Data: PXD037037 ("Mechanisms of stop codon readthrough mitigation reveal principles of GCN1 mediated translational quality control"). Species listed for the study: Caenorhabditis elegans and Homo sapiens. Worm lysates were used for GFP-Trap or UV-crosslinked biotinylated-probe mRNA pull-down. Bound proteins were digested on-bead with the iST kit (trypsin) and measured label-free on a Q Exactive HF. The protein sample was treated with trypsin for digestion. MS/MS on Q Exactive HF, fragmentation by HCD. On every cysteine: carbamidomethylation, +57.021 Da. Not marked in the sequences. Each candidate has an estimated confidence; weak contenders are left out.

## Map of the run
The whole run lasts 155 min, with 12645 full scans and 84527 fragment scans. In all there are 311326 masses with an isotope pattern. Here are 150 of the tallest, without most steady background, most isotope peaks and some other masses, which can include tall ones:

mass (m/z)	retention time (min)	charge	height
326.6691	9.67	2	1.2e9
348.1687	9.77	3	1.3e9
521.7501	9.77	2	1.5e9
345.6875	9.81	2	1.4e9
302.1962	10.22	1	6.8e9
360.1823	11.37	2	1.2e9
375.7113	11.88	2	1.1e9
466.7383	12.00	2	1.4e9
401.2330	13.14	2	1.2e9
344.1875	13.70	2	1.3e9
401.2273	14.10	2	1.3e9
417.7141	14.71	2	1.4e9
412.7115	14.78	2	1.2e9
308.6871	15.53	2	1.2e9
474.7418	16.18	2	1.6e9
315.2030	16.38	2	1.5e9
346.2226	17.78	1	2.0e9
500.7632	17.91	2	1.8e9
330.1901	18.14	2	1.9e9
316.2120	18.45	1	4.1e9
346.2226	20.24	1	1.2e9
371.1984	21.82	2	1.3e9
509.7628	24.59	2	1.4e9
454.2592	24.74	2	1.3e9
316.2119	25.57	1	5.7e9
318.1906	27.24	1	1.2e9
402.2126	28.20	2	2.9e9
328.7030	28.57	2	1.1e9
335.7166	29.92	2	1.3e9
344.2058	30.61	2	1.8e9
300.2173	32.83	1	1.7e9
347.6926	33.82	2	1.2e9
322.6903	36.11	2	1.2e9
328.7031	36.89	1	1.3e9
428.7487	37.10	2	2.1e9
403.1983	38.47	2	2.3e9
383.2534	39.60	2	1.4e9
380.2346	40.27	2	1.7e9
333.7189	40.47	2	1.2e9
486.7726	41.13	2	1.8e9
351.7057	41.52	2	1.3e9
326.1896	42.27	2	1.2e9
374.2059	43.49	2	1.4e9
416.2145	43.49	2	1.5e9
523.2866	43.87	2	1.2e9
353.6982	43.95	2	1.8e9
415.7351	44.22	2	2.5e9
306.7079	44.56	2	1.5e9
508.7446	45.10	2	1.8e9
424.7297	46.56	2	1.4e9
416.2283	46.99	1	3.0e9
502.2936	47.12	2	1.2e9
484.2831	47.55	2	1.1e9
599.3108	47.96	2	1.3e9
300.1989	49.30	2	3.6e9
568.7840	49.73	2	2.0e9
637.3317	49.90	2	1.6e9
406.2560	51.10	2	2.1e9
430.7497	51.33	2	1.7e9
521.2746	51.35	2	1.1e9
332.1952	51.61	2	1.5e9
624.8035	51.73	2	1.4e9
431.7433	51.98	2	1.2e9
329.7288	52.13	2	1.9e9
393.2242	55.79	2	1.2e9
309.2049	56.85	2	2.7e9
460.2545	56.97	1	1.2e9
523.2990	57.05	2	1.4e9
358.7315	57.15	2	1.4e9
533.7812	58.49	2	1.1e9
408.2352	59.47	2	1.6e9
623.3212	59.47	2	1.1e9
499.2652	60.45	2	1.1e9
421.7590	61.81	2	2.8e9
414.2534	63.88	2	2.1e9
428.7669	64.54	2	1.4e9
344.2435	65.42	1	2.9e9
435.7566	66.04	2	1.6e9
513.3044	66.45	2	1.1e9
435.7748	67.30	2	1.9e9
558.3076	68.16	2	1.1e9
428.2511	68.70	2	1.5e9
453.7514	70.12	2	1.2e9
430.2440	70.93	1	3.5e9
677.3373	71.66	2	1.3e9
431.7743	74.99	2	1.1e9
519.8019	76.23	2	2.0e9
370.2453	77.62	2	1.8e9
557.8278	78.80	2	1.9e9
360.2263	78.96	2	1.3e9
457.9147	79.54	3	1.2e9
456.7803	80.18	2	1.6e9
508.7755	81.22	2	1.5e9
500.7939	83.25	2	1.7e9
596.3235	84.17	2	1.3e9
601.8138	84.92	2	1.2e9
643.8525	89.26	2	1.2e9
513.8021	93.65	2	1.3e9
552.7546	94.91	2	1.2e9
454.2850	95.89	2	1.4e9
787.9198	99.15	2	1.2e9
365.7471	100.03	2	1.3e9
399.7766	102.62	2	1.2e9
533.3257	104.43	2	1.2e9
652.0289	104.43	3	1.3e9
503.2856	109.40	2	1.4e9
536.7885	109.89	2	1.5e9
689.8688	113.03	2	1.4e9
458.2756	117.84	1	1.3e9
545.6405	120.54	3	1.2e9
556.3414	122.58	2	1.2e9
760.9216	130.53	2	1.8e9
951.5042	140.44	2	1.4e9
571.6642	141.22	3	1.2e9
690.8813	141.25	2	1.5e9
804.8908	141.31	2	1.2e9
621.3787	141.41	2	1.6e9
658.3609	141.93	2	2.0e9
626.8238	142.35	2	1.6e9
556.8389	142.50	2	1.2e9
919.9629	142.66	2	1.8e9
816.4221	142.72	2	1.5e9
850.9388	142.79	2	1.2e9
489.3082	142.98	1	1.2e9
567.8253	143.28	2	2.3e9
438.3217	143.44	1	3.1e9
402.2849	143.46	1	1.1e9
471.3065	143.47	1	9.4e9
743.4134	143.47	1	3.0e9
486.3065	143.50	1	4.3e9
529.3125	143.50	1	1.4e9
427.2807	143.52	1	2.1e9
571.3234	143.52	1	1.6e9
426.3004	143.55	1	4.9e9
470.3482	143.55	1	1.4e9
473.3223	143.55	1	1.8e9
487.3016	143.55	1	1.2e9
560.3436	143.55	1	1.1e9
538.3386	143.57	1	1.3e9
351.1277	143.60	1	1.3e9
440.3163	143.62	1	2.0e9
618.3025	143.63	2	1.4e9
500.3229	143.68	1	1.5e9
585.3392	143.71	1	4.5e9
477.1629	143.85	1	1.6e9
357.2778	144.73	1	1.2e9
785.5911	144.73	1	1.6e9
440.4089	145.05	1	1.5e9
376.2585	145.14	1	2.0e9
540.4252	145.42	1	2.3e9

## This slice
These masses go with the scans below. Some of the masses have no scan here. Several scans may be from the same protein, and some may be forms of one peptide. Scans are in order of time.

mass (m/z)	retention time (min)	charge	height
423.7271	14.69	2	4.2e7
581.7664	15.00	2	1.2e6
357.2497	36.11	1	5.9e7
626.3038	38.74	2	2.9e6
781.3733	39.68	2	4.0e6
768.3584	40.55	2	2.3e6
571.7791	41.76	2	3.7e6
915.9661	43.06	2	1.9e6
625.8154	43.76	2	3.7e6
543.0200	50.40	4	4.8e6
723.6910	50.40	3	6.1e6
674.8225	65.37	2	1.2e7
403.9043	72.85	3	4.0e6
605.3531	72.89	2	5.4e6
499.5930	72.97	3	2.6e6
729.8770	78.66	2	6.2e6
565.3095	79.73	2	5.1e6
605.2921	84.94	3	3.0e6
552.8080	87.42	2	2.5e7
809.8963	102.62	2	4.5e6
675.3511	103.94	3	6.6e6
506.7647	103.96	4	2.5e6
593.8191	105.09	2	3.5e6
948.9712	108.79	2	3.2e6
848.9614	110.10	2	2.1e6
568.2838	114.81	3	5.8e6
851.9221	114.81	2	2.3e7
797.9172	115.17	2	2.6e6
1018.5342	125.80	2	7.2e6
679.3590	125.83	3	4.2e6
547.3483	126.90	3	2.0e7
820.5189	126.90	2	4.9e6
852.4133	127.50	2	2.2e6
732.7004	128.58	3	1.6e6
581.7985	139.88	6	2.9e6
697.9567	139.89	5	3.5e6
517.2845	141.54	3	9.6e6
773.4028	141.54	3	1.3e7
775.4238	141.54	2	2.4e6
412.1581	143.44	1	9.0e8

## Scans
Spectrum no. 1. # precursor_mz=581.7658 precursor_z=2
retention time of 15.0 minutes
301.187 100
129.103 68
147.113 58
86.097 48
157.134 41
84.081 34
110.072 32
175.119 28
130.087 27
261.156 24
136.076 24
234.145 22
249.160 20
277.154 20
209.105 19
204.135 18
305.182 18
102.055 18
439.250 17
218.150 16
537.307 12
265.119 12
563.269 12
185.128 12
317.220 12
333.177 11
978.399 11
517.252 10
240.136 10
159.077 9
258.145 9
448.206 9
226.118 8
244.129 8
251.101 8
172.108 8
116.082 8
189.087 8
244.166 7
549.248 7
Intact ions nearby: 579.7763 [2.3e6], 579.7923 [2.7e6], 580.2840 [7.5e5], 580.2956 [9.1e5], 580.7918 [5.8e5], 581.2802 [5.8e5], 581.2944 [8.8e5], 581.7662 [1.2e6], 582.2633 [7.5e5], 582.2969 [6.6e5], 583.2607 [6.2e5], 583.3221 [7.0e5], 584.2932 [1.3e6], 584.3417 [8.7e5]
Peptide call: AISEADQN[Deamidated]GEK
Probability: 70%
Protein: Apple domain-containing protein (CELE_F56D3.1, Q20877), if the peptide is right
Peak labels: y1-H2O (129.10), y1 (147.11), immonium L/I (86.10), a2 (157.13), immonium K-NH3 (84.08), y1-NH3 (130.09), immonium E (102.06), b2 (185.13), y3 (333.18), y9 (978.40), y2-H2O (258.15), y4 (448.21), a3 (244.17)

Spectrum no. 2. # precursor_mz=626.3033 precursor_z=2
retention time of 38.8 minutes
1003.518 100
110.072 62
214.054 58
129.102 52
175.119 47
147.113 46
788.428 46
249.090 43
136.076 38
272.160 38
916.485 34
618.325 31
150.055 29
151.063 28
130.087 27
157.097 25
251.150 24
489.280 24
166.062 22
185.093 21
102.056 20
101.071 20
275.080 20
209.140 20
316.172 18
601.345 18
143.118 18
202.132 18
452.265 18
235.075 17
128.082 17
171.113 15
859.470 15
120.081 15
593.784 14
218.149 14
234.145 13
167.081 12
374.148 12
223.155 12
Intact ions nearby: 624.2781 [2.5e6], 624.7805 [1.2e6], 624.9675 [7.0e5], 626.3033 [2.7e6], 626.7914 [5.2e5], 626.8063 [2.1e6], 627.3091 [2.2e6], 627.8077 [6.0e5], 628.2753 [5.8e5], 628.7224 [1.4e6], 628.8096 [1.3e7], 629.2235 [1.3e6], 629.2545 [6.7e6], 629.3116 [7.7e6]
Peptide call: TM[Oxidation]SGAGIEAGVSR
Probability: 99%
Protein: Transmembrane protein (C09B9.2, Q17852)
Peak labels: y11 (1003.52), y1 (175.12), y8 (788.43), b2 (249.09), y10 (916.49), y6 (618.33), y5 (489.28), b2-CH4SO (185.09), immonium E (102.06), y9 (859.47)

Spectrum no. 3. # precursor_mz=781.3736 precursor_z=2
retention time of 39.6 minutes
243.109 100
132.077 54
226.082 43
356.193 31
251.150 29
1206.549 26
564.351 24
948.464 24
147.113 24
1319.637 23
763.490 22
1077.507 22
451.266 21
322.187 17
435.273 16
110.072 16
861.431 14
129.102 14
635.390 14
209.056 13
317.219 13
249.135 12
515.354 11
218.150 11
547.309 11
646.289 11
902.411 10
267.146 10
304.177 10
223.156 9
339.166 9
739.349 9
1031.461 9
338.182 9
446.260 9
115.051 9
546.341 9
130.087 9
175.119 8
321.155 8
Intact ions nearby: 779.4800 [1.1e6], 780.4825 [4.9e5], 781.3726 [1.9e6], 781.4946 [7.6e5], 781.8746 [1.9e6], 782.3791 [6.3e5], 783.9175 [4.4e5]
Peptide call: NQLEESGEQTEAVK
Probability: 99%
Protein: MYOsin heavy chain structural genes (myo-5, Q21000)
Peak labels: b2 (243.11), b2-NH3 (226.08), b3 (356.19), y11 (1206.55), y9 (948.46), y1 (147.11), y12 (1319.64), y10 (1077.51), y8 (861.43), y1-H2O (129.10), y3 (317.22), y5 (547.31), b3-NH3 (339.17), b3-H2O (338.18), y4 (446.26), y1-NH3 (130.09)

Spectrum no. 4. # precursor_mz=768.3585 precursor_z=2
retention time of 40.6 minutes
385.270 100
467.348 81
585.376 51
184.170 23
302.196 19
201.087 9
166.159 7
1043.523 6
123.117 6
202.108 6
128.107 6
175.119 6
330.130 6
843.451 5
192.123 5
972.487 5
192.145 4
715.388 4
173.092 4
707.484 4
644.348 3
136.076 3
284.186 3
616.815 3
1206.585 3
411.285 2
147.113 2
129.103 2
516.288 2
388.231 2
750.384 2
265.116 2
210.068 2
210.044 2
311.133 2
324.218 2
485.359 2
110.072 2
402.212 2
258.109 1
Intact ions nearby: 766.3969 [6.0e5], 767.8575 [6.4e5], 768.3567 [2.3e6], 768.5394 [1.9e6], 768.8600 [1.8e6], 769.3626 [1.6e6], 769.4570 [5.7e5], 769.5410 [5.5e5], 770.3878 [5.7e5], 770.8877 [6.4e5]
Peptide call: AEEYAEQAQQNVR
Probability: 90%
Protein: Putative syntaxin-4 (syx-4, P91409)
Peak labels: b2 (201.09), y9 (1043.52), y1 (175.12), b3 (330.13), y7 (843.45), y8 (972.49), y6 (715.39), a2 (173.09), y5 (644.35), immonium Y (136.08), y10 (1206.59), y4 (516.29), y3 (388.23)

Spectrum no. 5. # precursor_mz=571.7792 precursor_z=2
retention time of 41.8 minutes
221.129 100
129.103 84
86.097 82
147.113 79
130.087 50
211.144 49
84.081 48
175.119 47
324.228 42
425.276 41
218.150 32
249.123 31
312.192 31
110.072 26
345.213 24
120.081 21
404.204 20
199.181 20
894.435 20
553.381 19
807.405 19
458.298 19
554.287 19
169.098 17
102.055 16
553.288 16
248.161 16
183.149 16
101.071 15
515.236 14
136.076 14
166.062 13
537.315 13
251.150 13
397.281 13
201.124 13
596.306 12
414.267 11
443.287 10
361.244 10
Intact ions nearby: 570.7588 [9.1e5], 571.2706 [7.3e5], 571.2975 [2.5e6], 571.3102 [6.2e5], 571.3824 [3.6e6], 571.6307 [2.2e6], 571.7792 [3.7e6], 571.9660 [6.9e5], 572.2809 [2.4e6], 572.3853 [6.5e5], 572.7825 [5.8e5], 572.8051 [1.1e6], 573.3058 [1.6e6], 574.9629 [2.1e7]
Peptide call: TFSPNSAQYK
Probability: 90%
Protein: Protein FMC1 homolog (C29E4.12, Q8MNU8)
Peak labels: a2 (221.13), y1-H2O (129.10), y1 (147.11), y1-NH3 (130.09), immonium K-NH3 (84.08), b2 (249.12), immonium F (120.08), y7++ (404.20), y8 (894.44), y7 (807.41), immonium Q (101.07), immonium Y (136.08), y5 (596.31)

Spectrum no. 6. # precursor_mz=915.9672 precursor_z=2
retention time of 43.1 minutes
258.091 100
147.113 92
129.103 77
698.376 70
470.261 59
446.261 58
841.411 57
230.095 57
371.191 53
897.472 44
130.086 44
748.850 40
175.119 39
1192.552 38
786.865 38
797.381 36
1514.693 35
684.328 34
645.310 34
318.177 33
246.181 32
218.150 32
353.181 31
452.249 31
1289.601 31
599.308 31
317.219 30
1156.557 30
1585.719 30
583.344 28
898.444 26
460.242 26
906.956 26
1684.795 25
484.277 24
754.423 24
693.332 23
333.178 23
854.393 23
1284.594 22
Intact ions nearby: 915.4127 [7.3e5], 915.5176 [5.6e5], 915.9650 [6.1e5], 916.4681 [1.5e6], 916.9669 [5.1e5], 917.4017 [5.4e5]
Relative to scan 3, this peptide measures about 269.19 Da heavier. The peaks in common include that scan's y1, y3 and y4.
Peptide call: LRNQLEESGEQTEAVK
Probability: 90%
Protein: MYOsin heavy chain structural genes (myo-5, Q21000)
Peak labels: y1 (147.11), y1-H2O (129.10), y4 (446.26), internal-QLE (371.19), y1-NH3 (130.09), b13-H2O++ (748.85), b13 (1514.69), b12-H2O++ (684.33), y2 (246.18), internal-QLE-H2O (353.18), y3 (317.22), b10 (1156.56), b14 (1585.72), p-H2O++ (906.96), b15 (1684.80), b6 (754.42), b12++ (693.33), b11 (1284.59)

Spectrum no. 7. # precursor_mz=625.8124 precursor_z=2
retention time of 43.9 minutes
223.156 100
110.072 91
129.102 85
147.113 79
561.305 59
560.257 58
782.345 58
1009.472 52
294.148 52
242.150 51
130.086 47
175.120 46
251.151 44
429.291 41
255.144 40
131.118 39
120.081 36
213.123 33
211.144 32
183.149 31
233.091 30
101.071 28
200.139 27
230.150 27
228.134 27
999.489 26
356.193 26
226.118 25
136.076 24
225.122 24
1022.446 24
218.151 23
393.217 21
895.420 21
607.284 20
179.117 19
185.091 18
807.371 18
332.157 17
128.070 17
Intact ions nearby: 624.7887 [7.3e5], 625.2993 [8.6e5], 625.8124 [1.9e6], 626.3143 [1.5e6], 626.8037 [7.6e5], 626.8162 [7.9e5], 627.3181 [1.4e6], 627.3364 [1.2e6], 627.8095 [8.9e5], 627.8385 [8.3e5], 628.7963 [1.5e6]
Peptide call: LQNIGNSYEGR
Probability: 90%
Protein: Peptidase M14 carboxypeptidase A domain-containing protein (CELE_F02D8.4, G5EC96)
Peak labels: y7 (782.35), y9 (1009.47), b2 (242.15), y1 (175.12), immonium Q (101.07), b3 (356.19), immonium Y (136.08), b2-NH3 (225.12), y8 (895.42)

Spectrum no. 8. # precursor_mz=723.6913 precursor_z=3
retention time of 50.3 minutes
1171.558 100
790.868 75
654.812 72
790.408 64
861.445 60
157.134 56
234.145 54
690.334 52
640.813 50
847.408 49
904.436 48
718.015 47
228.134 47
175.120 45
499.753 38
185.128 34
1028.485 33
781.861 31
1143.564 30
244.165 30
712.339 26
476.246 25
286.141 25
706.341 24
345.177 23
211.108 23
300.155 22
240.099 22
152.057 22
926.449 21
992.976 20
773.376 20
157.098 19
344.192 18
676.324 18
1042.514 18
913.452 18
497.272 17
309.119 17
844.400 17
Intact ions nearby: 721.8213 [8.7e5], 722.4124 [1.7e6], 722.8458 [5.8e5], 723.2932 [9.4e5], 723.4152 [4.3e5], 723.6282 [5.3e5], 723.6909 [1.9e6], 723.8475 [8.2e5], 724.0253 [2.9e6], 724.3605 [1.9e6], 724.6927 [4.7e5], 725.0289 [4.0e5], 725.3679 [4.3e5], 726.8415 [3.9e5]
Peptide call: LADELRSEQEHASNLNQSK
Probability: 99%
Protein: MYOsin heavy chain structural genes (myo-5, Q21000)
Peak labels: b10 (1171.56), b14++ (790.87), b11++ (654.81), y7 (790.41), y8 (861.45), a2 (157.13), y2 (234.15), b12++ (690.33), b15++ (847.41), b16++ (904.44), p-NH3+++ (718.02), internal-NL (228.13), y9++ (499.75), b2 (185.13), y18++ (1028.49), b14-H2O++ (781.86), a10 (1143.56), y4 (476.25), y3-NH3 (345.18), b3 (300.16), y16-H2O++ (926.45), y17++ (992.98), y7-NH3 (773.38), y3-H2O (344.19), b9 (1042.51)

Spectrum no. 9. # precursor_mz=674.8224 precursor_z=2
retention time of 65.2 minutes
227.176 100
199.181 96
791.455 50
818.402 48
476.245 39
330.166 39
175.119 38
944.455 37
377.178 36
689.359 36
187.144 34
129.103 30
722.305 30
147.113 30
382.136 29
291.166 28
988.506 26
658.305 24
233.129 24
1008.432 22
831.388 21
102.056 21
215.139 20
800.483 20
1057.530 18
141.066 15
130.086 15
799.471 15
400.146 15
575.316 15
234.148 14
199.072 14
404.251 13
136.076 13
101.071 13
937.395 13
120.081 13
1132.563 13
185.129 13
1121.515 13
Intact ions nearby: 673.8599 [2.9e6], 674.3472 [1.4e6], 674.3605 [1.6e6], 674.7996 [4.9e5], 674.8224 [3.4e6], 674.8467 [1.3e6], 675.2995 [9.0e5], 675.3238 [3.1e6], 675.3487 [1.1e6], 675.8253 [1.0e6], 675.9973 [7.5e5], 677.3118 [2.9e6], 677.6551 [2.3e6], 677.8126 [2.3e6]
Peptide call: ESGSGLENVVSDR
Probability: 99%
Protein: Low-density lipoprotein receptor-related protein (lrp-1, Q04833)
Peak labels: y7 (818.40), y4 (476.25), y1 (175.12), y3 (377.18), y6 (689.36), y9 (988.51), a1 (102.06), y10-H2O (1057.53), b5-H2O (400.15), y5 (575.32), b2-H2O (199.07), y11 (1132.56)

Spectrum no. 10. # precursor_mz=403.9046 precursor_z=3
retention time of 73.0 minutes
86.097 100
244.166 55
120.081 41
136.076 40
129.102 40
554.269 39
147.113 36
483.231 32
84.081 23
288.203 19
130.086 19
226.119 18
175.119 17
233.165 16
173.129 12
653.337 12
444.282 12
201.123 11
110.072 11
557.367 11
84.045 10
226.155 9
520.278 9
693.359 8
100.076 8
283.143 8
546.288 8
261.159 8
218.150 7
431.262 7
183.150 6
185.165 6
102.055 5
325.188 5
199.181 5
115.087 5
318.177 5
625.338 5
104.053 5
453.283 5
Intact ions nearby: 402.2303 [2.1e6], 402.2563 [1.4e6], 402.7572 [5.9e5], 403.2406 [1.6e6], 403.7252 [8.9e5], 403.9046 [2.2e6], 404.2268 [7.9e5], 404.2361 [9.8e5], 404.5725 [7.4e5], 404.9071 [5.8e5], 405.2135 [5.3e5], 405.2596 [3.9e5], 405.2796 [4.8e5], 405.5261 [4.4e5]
Peptide call: NRPDAVLSLPK
Probability: 99%
Protein: Threonylcarbamoyladenosine tRNA methylthiotransferase (Y92H12BL.1, Q8MXQ7)
Peak labels: immonium L/I (86.10), y2 (244.17), y1-H2O (129.10), b5 (554.27), y1 (147.11), b4 (483.23), immonium K-NH3 (84.08), y1-NH3 (130.09), internal-LS-CO (173.13), b6 (653.34), y4 (444.28), internal-LS (201.12), y5 (557.37), y2-H2O (226.16), a6 (625.34)

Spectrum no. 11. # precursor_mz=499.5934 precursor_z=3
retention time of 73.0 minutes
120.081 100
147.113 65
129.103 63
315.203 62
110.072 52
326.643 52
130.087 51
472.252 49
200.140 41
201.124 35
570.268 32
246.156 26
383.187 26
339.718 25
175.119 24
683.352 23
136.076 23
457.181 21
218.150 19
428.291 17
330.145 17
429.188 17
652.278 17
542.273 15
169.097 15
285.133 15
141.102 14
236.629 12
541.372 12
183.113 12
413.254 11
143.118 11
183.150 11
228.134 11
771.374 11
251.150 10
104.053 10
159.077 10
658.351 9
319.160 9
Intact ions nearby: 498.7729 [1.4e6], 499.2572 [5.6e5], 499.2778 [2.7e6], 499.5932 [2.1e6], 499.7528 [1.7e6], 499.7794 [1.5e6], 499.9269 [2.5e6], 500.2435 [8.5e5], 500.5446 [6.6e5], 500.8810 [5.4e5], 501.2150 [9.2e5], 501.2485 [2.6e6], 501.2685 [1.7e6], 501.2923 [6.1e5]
Peptide call: DQRHDLFLPEAR
Probability: 90%
Protein: Endocytosis protein RME-8 (rme-8, G5ED36)
Peak labels: immonium F (120.08), immonium H (110.07), b5++ (326.64), y4 (472.25), y2 (246.16), b6++ (383.19), y1 (175.12), b5 (652.28), y4++ (236.63)
Probably mixed in: GDFHLLPAK (2+), giving y1 (147.11), y2 (218.15), y3 (315.20), b4 (457.18), y5 (541.37), b5 (570.27), b6 (683.35)

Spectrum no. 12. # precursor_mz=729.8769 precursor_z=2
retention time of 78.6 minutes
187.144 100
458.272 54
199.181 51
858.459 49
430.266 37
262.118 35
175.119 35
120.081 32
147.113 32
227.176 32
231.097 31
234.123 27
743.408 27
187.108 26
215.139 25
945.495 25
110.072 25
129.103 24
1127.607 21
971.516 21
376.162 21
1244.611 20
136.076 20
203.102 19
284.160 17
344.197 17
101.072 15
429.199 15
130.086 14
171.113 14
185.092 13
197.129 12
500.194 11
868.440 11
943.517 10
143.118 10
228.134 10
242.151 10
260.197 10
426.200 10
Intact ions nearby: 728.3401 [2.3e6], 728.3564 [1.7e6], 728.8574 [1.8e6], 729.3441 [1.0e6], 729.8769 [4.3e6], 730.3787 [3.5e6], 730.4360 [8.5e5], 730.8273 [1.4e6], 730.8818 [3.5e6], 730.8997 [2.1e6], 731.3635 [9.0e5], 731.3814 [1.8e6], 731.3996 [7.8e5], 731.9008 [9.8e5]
Peptide call: TETPSSIAVDPVSR
Probability: 99%
Protein: Low-density lipoprotein receptor-related protein (lrp-1, Q04833)
Peak labels: y4 (458.27), y1 (175.12), b2 (231.10), y7 (743.41), y11 (1127.61), a2 (203.10), internal-PVS (284.16), y3-NH3 (344.20), b4 (429.20), b9-H2O (868.44), y9 (943.52)

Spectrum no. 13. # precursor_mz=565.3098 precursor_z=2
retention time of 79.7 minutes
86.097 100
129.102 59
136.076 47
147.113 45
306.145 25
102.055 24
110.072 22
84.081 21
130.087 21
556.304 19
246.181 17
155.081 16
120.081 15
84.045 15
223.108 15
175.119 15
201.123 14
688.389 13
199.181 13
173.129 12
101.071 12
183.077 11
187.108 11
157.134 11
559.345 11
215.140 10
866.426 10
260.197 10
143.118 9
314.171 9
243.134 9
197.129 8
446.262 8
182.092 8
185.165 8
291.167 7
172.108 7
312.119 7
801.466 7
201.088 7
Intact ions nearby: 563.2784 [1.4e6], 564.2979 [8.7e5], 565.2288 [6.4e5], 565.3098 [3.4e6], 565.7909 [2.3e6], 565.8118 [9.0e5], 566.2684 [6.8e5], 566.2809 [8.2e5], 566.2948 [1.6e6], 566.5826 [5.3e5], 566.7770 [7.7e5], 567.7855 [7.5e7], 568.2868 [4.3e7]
Peptide call: QAELELAEVK
Probability: 99%
Protein: MYOsin heavy chain structural genes (myo-5, Q21000)
Peak labels: immonium L/I (86.10), y1-H2O (129.10), y1 (147.11), immonium E (102.06), immonium K-NH3 (84.08), y1-NH3 (130.09), p-H2O++ (556.30), y2 (246.18), immonium E-H2O (84.05), y6 (688.39), a1 (101.07), b2-NH3 (183.08), y5 (559.35), internal-EL-CO (215.14), b8-H2O (866.43), internal-AEL (314.17), internal-EL (243.13), y4 (446.26), b2-H2O (182.09), a2 (172.11), b3-NH3 (312.12), y7 (801.47), internal-AE (201.09)

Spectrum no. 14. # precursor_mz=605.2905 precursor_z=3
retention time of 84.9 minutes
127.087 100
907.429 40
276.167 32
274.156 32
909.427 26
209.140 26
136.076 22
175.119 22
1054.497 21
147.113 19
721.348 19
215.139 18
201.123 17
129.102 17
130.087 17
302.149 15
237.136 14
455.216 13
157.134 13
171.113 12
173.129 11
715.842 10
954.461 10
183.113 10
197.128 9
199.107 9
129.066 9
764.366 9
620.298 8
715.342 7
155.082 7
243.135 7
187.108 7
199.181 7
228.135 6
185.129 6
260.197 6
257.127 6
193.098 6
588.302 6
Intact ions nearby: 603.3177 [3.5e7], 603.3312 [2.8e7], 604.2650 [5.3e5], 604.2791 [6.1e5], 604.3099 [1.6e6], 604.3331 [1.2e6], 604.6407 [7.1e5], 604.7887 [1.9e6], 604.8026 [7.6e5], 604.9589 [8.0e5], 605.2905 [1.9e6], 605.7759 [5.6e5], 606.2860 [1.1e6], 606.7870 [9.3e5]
Peptide call: GDLPPGTELEDTHQFR with an M+2 precursor
Probability: 40%
Not ruled out: YCNSLDEEEKRELK with an M+1 precursor - 15%; GDLPPGTELEDTHQ[Deamidated]FR with an M+1 precursor - 10%
Protein: Probable methylenetetrahydrofolate reductase (NADPH) (mthf-1, Q17693), if the peptide is right
Peak labels for the leading candidate: y1 (175.12), y12++ iso1 (715.84), b7-H2O (620.30), y12++ (715.34)

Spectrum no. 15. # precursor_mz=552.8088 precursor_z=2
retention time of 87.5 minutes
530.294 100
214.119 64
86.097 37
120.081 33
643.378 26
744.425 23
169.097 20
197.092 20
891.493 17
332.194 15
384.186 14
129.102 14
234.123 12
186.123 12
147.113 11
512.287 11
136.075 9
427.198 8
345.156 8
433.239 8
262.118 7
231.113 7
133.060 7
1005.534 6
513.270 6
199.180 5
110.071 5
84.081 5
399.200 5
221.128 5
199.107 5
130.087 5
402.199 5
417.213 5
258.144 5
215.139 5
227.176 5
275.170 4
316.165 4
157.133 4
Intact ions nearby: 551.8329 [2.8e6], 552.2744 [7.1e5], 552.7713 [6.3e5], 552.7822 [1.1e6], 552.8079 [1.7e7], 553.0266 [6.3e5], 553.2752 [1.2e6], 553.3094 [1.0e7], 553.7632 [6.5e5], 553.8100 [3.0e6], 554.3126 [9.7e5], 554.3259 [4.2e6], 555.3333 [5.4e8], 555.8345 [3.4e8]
Peptide call: VNFTLPTGQK
Probability: 99%
Protein: NADP-dependent oxidoreductase domain-containing protein (C07D8.6, P91020)
Peak labels: y5 (530.29), b2 (214.12), immonium L/I (86.10), immonium F (120.08), y6 (643.38), y7 (744.43), b2-NH3 (197.09), y8 (891.49), y3 (332.19), internal-PTGQ (384.19), y1-H2O (129.10), internal-NF-CO (234.12), a2 (186.12), y1 (147.11), y5-H2O (512.29), y4 (433.24), internal-NF (262.12), y9 (1005.53), y5-NH3 (513.27), immonium K-NH3 (84.08), internal-PT (199.11), y1-NH3 (130.09), y2-NH3 (258.14), internal-TL (215.14), y2 (275.17)

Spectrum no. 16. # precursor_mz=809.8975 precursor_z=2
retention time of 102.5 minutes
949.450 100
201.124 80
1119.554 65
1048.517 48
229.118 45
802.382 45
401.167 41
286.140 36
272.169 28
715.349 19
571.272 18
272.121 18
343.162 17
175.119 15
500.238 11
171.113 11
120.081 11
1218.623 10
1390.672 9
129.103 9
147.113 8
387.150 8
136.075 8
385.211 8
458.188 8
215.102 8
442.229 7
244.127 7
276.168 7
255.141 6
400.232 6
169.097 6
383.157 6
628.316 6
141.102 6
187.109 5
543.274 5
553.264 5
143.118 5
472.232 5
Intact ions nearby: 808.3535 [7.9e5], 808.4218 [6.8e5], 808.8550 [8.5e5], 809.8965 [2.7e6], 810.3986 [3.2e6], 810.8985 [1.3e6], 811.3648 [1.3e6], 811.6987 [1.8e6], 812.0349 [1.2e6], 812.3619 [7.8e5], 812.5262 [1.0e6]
Peptide call: DIGDVAVFSSNNQPR
Probability: 99%
Protein: Low-density lipoprotein receptor-related protein (lrp-1, Q04833)
Peak labels: y8 (949.45), a2 (201.12), y10 (1119.55), y9 (1048.52), b2 (229.12), y7 (802.38), b4 (401.17), b3 (286.14), y2 (272.17), y6 (715.35), b6 (571.27), internal-GDVA (343.16), y1 (175.12), b5 (500.24), internal-IG (171.11), immonium F (120.08), y11 (1218.62), y13 (1390.67), internal-IGDV (385.21), internal-DV (215.10), y3 (400.23), b4-H2O (383.16), y5 (628.32), internal-DV-CO (187.11), a6 (543.27), b6-H2O (553.26), internal-IG-CO (143.12)

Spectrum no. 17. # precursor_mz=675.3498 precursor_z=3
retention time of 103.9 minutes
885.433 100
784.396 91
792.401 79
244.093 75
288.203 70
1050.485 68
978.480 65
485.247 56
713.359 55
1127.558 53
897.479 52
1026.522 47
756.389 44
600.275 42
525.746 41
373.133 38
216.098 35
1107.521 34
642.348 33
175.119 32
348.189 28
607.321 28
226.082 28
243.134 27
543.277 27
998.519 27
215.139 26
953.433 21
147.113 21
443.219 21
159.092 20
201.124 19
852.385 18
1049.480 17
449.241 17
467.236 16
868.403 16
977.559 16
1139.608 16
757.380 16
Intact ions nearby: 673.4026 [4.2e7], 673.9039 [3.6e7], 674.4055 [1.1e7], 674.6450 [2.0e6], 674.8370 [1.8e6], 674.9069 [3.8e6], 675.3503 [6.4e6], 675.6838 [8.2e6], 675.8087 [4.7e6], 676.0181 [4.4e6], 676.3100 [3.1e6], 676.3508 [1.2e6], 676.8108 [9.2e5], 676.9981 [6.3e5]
Peptide call: KLEGDVNELEIALDHSNK
Probability: 99%
Protein: MYOsin heavy chain structural genes (myo-5, Q21000)
Peak labels: b8 (885.43), y7 (784.40), internal-NE (244.09), y4 (485.25), y6 (713.36), b10 (1127.56), y8 (897.48), y9 (1026.52), b7 (756.39), y5 (600.28), internal-NE-CO (216.10), b6 (642.35), y3 (348.19), internal-NE-H2O (226.08), internal-LE (243.13), b5 (543.28), b9 (998.52), internal-LE-CO (215.14), y1 (147.11), b8++ (443.22), y8++ (449.24), y4-H2O (467.24), b8-NH3 (868.40), y10 (1139.61)

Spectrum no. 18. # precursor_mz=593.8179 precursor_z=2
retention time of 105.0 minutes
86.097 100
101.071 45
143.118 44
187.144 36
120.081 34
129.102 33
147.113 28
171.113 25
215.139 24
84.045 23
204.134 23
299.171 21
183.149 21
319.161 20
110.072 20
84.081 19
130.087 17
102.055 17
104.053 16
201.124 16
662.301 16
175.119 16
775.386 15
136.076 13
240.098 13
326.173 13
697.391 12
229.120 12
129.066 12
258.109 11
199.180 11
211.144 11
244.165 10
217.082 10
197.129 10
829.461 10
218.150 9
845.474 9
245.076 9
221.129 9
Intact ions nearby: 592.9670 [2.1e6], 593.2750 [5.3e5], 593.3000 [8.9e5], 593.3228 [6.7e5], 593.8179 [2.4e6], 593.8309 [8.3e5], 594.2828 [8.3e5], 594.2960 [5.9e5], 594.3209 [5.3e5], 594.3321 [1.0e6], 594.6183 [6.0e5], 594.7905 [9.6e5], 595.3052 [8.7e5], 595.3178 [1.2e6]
Peptide call: not identified

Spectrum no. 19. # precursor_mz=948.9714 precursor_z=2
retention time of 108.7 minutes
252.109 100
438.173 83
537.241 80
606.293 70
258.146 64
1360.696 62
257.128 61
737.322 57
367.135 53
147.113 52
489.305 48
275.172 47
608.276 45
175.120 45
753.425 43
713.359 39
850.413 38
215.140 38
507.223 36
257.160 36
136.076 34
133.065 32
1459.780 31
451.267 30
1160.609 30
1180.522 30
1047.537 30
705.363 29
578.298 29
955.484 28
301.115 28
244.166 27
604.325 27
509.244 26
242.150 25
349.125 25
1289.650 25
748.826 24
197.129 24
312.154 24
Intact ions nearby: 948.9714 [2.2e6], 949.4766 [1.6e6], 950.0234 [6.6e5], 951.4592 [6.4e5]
Peptide call: HNDAVAELSDQLDTIQK
Probability: 99%
Protein: MYOsin heavy chain structural genes (myo-5, Q21000)
Peak labels: b2 (252.11), b4 (438.17), b5 (537.24), y2-NH3 (258.15), y12 (1360.70), b7 (737.32), b3 (367.14), y1 (147.11), y4 (489.31), y2 (275.17), b6 (608.28), b8 (850.41), internal-TI (215.14), y2-H2O (257.16), y13 (1459.78), y10 (1160.61), b11 (1180.52), y9 (1047.54), internal-NDA (301.12), y5 (604.33), a5 (509.24), internal-QL (242.15), b3-H2O (349.13), y11 (1289.65), internal-TI-H2O (197.13)

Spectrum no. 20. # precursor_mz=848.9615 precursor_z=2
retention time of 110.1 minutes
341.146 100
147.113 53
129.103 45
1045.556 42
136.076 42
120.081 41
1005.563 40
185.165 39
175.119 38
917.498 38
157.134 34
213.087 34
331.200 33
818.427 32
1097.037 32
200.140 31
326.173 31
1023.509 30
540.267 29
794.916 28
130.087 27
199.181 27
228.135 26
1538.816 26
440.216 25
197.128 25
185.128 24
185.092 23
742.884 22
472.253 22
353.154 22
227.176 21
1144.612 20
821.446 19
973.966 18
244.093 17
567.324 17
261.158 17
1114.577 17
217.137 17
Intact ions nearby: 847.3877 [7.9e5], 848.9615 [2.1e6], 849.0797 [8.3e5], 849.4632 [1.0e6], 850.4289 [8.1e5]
Peptide call: IVPDQVQVDAAEATLK
Probability: 90%
Protein: BAR domain-containing protein (CELE_Y106G6A.4, G5EF57)
Peak labels: internal-PDQ (341.15), y1 (147.11), y1-H2O (129.10), y10 (1045.56), a2 (185.17), y9 (917.50), y8 (818.43), y1-NH3 (130.09), internal-VPDQ (440.22), y14++ (742.88)

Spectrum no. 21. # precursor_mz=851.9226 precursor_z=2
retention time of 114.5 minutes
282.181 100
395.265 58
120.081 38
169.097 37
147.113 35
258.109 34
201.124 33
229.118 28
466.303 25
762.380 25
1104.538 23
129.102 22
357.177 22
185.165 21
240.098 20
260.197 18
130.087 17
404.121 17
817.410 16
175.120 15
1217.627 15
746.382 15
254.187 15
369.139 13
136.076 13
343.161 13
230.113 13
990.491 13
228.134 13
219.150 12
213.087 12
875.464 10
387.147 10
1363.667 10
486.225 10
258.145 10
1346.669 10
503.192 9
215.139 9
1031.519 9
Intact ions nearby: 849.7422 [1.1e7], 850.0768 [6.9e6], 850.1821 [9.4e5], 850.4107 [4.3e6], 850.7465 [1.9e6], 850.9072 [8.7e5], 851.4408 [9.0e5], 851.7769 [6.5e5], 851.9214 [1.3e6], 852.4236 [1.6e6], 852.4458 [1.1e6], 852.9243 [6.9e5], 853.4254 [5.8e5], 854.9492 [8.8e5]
Peptide call: VEQELNDICQDVLK
Probability: 99%
Protein: 14-3-3-like protein 1 (par-5, P41932)
Peak labels: y1 (147.11), a2 (201.12), b2 (229.12), y6 (762.38), y9 (1104.54), y1-H2O (129.10), b3 (357.18), y2 (260.20), y1-NH3 (130.09), internal-CQD (404.12), y10 (1217.63), internal-LND (343.16), y8 (990.49), y7 (875.46), b4 (486.23), y11 (1346.67), internal-NDIC (503.19)

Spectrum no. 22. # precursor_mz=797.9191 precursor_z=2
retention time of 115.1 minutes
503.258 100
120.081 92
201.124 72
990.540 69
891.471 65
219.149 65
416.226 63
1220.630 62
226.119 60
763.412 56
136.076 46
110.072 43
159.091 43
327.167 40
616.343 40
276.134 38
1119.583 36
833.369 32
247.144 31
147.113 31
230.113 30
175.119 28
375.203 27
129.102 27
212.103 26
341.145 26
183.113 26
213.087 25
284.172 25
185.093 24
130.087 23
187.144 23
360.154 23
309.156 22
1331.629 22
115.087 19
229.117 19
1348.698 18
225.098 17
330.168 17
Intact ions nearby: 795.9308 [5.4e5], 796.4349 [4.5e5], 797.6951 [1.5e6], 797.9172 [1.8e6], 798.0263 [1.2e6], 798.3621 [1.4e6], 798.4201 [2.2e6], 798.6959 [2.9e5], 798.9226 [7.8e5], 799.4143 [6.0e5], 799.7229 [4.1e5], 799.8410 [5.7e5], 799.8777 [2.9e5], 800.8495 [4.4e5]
Peptide call: VFQTEVQFISPSGR
Probability: 99%
Protein: 5C820 (pud-3, G5EEV5)
Peak labels: y5 (503.26), immonium F (120.08), internal-IS (201.12), y9 (990.54), y8 (891.47), a2 (219.15), y4 (416.23), y11 (1220.63), y7 (763.41), y6 (616.34), internal-FQ (276.13), y10 (1119.58), b2 (247.14), internal-QT (230.11), y1 (175.12), b3 (375.20), internal-QT-H2O (212.10), internal-IS-H2O (183.11), internal-SP (185.09), internal-EV (229.12), y12 (1348.70), internal-TEV (330.17)

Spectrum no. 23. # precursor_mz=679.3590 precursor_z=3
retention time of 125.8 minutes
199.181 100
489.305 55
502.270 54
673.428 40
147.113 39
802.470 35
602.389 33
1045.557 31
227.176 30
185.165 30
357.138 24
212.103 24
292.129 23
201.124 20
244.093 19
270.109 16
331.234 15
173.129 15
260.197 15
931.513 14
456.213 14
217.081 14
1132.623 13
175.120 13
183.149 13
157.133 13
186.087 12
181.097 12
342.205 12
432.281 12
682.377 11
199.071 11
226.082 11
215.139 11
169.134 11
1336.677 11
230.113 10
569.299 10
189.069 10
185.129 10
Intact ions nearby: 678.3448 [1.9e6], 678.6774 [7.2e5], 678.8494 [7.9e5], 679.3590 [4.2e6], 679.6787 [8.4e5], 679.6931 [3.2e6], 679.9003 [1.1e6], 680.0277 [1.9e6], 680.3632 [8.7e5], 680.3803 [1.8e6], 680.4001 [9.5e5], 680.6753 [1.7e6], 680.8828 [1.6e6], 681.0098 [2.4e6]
Peptide call: LIDTASVYQNEEAIGTAIK
Probability: 99%
Protein: NADP-dependent oxidoreductase domain-containing protein (C07D8.6, P91020)
Peak labels: a2 (199.18), y5 (489.31), y7 (673.43), y1 (147.11), y8 (802.47), y6 (602.39), y10 (1045.56), b2 (227.18), internal-GTA-H2O (212.10), internal-YQ (292.13), internal-NE (244.09), y3 (331.23), y2 (260.20), y9 (931.51), internal-DT (217.08), internal-AI-CO (157.13), b3 (342.21), y4 (432.28), b7-H2O (682.38), internal-DT-H2O (199.07), internal-NE-H2O (226.08), y12 (1336.68), internal-GTA (230.11), internal-AI (185.13)

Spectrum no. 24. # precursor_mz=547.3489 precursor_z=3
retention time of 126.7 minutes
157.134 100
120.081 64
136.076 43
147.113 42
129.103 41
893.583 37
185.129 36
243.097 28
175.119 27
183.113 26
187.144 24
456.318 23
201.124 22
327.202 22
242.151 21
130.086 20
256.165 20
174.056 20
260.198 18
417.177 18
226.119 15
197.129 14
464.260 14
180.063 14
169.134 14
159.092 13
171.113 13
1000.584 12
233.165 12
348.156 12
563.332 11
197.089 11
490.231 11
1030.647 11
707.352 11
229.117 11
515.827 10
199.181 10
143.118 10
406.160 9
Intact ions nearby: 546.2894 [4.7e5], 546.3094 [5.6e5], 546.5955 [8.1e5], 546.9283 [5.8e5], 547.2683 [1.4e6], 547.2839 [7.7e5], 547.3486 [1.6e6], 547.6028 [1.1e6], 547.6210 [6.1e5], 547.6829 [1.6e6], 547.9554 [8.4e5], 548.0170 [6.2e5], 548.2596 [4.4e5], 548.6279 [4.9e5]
Peptide call: ALGVVAVHPVLQPVIK
Probability: 90%
Protein: Low-density lipoprotein receptor-related protein (lrp-1, Q04833)
Peak labels: a2 (157.13), y1 (147.11), y1-H2O (129.10), y8 (893.58), b2 (185.13), y4 (456.32), internal-GVVA (327.20), b3 (242.15), y1-NH3 (130.09), internal-GVV (256.17), y2 (260.20), y9 (1030.65), y9++ (515.83)

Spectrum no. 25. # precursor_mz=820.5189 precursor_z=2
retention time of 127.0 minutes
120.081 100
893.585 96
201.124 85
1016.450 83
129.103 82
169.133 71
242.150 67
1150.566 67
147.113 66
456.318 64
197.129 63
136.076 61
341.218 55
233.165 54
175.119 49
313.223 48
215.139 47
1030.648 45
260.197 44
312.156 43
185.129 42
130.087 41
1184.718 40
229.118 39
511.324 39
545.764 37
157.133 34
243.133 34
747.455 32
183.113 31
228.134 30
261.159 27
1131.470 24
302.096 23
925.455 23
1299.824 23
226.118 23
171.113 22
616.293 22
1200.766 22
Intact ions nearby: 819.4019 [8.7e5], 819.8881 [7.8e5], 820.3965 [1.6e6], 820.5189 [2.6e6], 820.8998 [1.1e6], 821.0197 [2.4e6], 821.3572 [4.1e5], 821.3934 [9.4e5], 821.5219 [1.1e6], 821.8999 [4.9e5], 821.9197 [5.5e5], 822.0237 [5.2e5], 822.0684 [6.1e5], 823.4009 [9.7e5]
Same neutral mass as scan 24, at another charge and at about the same time. The peaks in common include scan 24's b2, b3, y1, y2, y4, y8 and y9.
Peptide call: ALGVVAVHPVLQPVIK
Probability: 99%
Protein: Low-density lipoprotein receptor-related protein (lrp-1, Q04833)
Peak labels: y8 (893.59), y1-H2O (129.10), b3 (242.15), y1 (147.11), y4 (456.32), b4 (341.22), a4 (313.22), y9 (1030.65), y2 (260.20), b2 (185.13), y1-NH3 (130.09), b12 (1184.72), b6 (511.32), a2 (157.13), b8 (747.46), y12 (1299.82)

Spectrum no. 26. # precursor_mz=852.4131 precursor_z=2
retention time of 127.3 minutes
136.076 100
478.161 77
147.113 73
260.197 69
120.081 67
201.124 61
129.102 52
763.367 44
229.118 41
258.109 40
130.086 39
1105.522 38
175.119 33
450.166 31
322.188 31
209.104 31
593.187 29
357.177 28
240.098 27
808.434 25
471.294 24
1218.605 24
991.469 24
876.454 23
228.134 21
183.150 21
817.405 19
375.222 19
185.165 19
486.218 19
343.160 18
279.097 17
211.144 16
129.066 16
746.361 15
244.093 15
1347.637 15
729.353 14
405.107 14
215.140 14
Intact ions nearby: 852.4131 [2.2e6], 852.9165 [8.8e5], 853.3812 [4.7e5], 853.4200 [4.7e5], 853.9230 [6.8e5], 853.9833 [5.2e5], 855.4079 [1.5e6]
Against scan 21, this peptide measures about 0.98 Da heavier. Recurring here: that scan's b2, b3, b4, y1 and y2. Moved by the same mass: that scan's y6 to 763.37, y7 to 876.45, y8 to 991.47, y9 to 1105.52, y10 to 1218.61.
Peptide call: VEQELNDICQ[Deamidated]DVLK
Probability: 95%
Protein: 14-3-3-like protein 1 (par-5, P41932)
Peak labels: y1 (147.11), y2 (260.20), a2 (201.12), y1-H2O (129.10), y6 (763.37), b2 (229.12), y1-NH3 (130.09), y9 (1105.52), b3 (357.18), y10 (1218.61), y8 (991.47), y7 (876.45), b4 (486.22), internal-LND (343.16), y11 (1347.64), y12-H2O++ (729.35), internal-CQ[Deamidated]D (405.11)

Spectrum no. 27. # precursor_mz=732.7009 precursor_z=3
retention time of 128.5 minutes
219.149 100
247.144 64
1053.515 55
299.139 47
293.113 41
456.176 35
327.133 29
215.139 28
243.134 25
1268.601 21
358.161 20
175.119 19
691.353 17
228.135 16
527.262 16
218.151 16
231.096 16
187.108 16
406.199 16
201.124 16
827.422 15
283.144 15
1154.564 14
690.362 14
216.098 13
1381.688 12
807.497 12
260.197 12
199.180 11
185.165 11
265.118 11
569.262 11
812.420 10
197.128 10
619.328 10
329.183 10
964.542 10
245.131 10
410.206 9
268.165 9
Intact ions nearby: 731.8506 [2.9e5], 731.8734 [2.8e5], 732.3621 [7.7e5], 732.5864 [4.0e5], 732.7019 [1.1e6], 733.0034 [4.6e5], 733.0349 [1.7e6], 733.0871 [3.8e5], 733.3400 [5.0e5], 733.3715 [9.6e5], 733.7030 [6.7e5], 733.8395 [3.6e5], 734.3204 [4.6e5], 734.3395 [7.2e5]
Peptide call: VFYYEILNTPEHACQLAK
Probability: 99%
Protein: 14-3-3-like protein 1 (par-5, P41932)
Peak labels: a2 (219.15), b2 (247.14), y9 (1053.52), internal-YY-CO (299.14), internal-YE (293.11), internal-YYE (456.18), internal-YY (327.13), internal-EI-CO (215.14), internal-EI (243.13), y11 (1268.60), y12++ (691.35), internal-LN (228.14), y9++ (527.26), y2 (218.15), internal-YEI (406.20), y2-NH3 (201.12), y7 (827.42), y10 (1154.56), y6 (690.36), internal-NT (216.10), y12 (1381.69), internal-YE-CO (265.12), internal-YYEI (569.26), y14++ (812.42), y5 (619.33), internal-LNT (329.18), b3 (410.21)

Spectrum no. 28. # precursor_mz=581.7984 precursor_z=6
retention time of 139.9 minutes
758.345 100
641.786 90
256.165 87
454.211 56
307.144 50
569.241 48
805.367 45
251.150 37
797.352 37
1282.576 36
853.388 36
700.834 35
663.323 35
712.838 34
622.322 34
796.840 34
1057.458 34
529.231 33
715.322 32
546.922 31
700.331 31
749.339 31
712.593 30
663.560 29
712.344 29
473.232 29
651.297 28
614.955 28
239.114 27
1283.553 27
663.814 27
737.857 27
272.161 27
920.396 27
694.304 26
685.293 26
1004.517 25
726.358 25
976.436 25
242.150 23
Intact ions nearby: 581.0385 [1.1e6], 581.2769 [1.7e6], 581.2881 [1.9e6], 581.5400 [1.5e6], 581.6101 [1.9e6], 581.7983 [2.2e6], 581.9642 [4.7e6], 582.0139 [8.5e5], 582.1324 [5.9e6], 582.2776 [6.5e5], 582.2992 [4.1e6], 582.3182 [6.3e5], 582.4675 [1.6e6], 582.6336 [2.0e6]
Peptide call: ALALGLTPVHNSQVELHLYFPQHDHVDFCK
Probability: 90%
Protein: NADP-dependent oxidoreductase domain-containing protein (C07D8.6, P91020)
Peak labels: y10++ (641.79), b3 (256.17), y3 (454.21), y2 (307.14), y4 (569.24), y6 (805.37), internal-LH (251.15), y10 (1282.58), y13++ (853.39), internal-PVHNSQ (663.32), y8 (1057.46), y8++ (529.23), y11++ (715.32), y14+++ (614.96), internal-GLT (272.16), y7 (920.40), internal-ALG (242.15)

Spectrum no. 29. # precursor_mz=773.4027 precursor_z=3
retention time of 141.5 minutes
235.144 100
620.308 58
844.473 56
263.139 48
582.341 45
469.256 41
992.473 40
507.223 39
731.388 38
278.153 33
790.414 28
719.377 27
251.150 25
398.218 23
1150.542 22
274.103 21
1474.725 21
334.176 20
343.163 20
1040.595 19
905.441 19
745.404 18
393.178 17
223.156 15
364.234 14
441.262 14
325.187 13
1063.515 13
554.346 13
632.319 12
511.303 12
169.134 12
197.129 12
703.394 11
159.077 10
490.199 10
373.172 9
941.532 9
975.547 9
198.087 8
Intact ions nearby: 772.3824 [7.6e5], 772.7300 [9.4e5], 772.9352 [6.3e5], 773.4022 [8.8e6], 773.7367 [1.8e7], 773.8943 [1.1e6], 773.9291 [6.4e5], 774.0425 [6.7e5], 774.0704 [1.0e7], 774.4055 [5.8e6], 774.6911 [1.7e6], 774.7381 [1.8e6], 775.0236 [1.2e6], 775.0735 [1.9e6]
Peptide call: VYAFLHIPVQSASDAVLNDMK
Probability: 99%
Protein: Threonylcarbamoyladenosine tRNA methylthiotransferase (Y92H12BL.1, Q8MXQ7)
Peak labels: a2 (235.14), y5 (620.31), b7 (844.47), b2 (263.14), internal-AFLH (469.26), y9 (992.47), y4 (507.22), b6 (731.39), y2 (278.15), y7 (790.41), y6 (719.38), internal-LH (251.15), internal-FLH (398.22), y11 (1150.54), internal-ASD (274.10), y14 (1474.73), b3 (334.18), internal-LND (343.16), b9 (1040.60), y8 (905.44), y3 (393.18), internal-LH-CO (223.16), internal-LHI (364.23), internal-PVQ (325.19), y10 (1063.52), internal-FLHI (511.30), internal-PV-CO (169.13), internal-PV (197.13), a6 (703.39), internal-SA (159.08), y4-NH3 (490.20), internal-SDAV (373.17), b8 (941.53)

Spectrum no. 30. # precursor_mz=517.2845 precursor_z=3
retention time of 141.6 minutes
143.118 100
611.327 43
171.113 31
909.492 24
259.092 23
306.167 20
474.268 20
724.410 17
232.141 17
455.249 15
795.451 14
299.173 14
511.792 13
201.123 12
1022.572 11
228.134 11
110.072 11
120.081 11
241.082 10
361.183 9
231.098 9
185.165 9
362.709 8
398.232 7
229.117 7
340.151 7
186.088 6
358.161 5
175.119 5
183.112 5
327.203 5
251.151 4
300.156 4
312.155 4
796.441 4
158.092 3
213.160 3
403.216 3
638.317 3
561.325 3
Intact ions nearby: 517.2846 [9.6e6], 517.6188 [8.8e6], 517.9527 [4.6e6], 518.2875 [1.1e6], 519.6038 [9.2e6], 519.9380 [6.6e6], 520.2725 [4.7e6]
Peptide call: GLEEVLNAIHLEGR
Probability: 99%
Protein: E3 ubiquitin-protein ligase hecd-1 (hecd-1, V6CLA2)
Peak labels: a2 (143.12), y5 (611.33), b2 (171.11), y8 (909.49), internal-EE (259.09), y5++ (306.17), y4 (474.27), y6 (724.41), y2 (232.14), y8++ (455.25), y7 (795.45), internal-LNA (299.17), y9++ (511.79), internal-EV-CO (201.12), y9 (1022.57), internal-LN (228.13), immonium H (110.07), internal-EE-H2O (241.08), y3 (361.18), internal-EE-CO (231.10), internal-VL-CO (185.17), y6++ (362.71), y7++ (398.23), internal-EV (229.12), internal-EEV-H2O (340.15), internal-NA (186.09), internal-EEV (358.16), y1 (175.12), internal-VLN (327.20), internal-IH (251.15), b3 (300.16), y1-NH3 (158.09), internal-VL (213.16), y10++ (561.33)

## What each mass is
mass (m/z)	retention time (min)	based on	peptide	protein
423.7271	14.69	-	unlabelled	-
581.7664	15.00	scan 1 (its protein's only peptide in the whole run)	AISEADQN[Deamidated]GEK (uncertain)	Apple domain-containing protein (Q20877), if the peptide is right (rests on one peptide)
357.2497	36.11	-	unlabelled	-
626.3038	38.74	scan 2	TM[Oxidation]SGAGIEAGVSR	C09B9.2
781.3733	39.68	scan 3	NQLEESGEQTEAVK	myo-5
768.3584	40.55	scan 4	AEEYAEQAQQNVR	syx-4
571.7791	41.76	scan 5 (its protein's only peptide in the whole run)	TFSPNSAQYK	C29E4.12 (rests on one peptide)
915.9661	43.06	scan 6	LRNQLEESGEQTEAVK	myo-5
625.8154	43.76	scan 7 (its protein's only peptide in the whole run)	LQNIGNSYEGR	Peptidase M14 carboxypeptidase A domain-containing protein (G5EC96) (rests on one peptide)
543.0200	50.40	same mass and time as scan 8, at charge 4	LADELRSEQEHASNLNQSK	myo-5
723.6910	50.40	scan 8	LADELRSEQEHASNLNQSK	myo-5
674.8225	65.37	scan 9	ESGSGLENVVSDR	lrp-1
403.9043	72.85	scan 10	NRPDAVLSLPK	Y92H12BL.1
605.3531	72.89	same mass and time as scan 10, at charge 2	NRPDAVLSLPK	Y92H12BL.1
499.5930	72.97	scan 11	DQRHDLFLPEAR	rme-8
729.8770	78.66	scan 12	TETPSSIAVDPVSR	lrp-1
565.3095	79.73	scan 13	QAELELAEVK	myo-5
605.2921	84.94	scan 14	GDLPPGTELEDTHQFR with an M+2 precursor (only a guess)	mthf-1, if the peptide is right
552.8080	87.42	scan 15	VNFTLPTGQK	C07D8.6
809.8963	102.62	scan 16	DIGDVAVFSSNNQPR	lrp-1
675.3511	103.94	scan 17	KLEGDVNELEIALDHSNK	myo-5
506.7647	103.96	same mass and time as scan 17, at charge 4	KLEGDVNELEIALDHSNK	myo-5
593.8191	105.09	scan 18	unlabelled	-
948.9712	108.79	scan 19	HNDAVAELSDQLDTIQK	myo-5
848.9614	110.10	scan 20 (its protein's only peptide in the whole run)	IVPDQVQVDAAEATLK	BAR domain-containing protein (G5EF57) (rests on one peptide)
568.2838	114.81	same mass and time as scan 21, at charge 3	VEQELNDICQDVLK	par-5
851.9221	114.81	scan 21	VEQELNDICQDVLK	par-5
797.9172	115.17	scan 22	VFQTEVQFISPSGR	pud-3
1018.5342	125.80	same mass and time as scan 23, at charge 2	LIDTASVYQNEEAIGTAIK	C07D8.6
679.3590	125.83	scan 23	LIDTASVYQNEEAIGTAIK	C07D8.6
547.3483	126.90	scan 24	ALGVVAVHPVLQPVIK	lrp-1
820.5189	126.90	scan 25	ALGVVAVHPVLQPVIK	lrp-1
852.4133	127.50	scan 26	VEQELNDICQ[Deamidated]DVLK	par-5
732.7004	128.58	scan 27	VFYYEILNTPEHACQLAK	par-5
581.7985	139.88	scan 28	ALALGLTPVHNSQVELHLYFPQHDHVDFCK	C07D8.6
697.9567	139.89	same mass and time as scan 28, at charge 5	ALALGLTPVHNSQVELHLYFPQHDHVDFCK	C07D8.6
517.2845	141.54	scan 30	GLEEVLNAIHLEGR	hecd-1
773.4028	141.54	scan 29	VYAFLHIPVQSASDAVLNDMK	Y92H12BL.1
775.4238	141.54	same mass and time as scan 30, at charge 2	GLEEVLNAIHLEGR	hecd-1
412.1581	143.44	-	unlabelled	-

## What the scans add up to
- Scans 3, 6, 8, 13, 17 and 19: 6 peptides of MYOsin heavy chain structural genes (myo-5, Q21000). These scans cover residues 1206-1222, 1494-1509, 1627-1644, 1711-1720 and 1775-1793 of its 1974 residues.
- Scans 9, 12, 16, 24 and 25: 4 peptides of Low-density lipoprotein receptor-related protein (lrp-1, Q04833). These scans cover residues 1732-1747, 2247-2260, 2381-2395 and 2690-2702 of its 4753 residues.
- Scans 10 and 29: 2 peptides of Threonylcarbamoyladenosine tRNA methylthiotransferase (Y92H12BL.1, Q8MXQ7). These scans cover residues 48-58 and 175-195 of its 425 residues.
- Scans 15, 23 and 28: 3 peptides of NADP-dependent oxidoreductase domain-containing protein (C07D8.6, P91020). These scans cover residues 45-63, 163-192 and 210-219 of its 317 residues.
- Scans 21, 26 and 27: 2 peptides of 14-3-3-like protein 1 (par-5, P41932). These scans cover residues 88-101 and 177-194 of its 248 residues.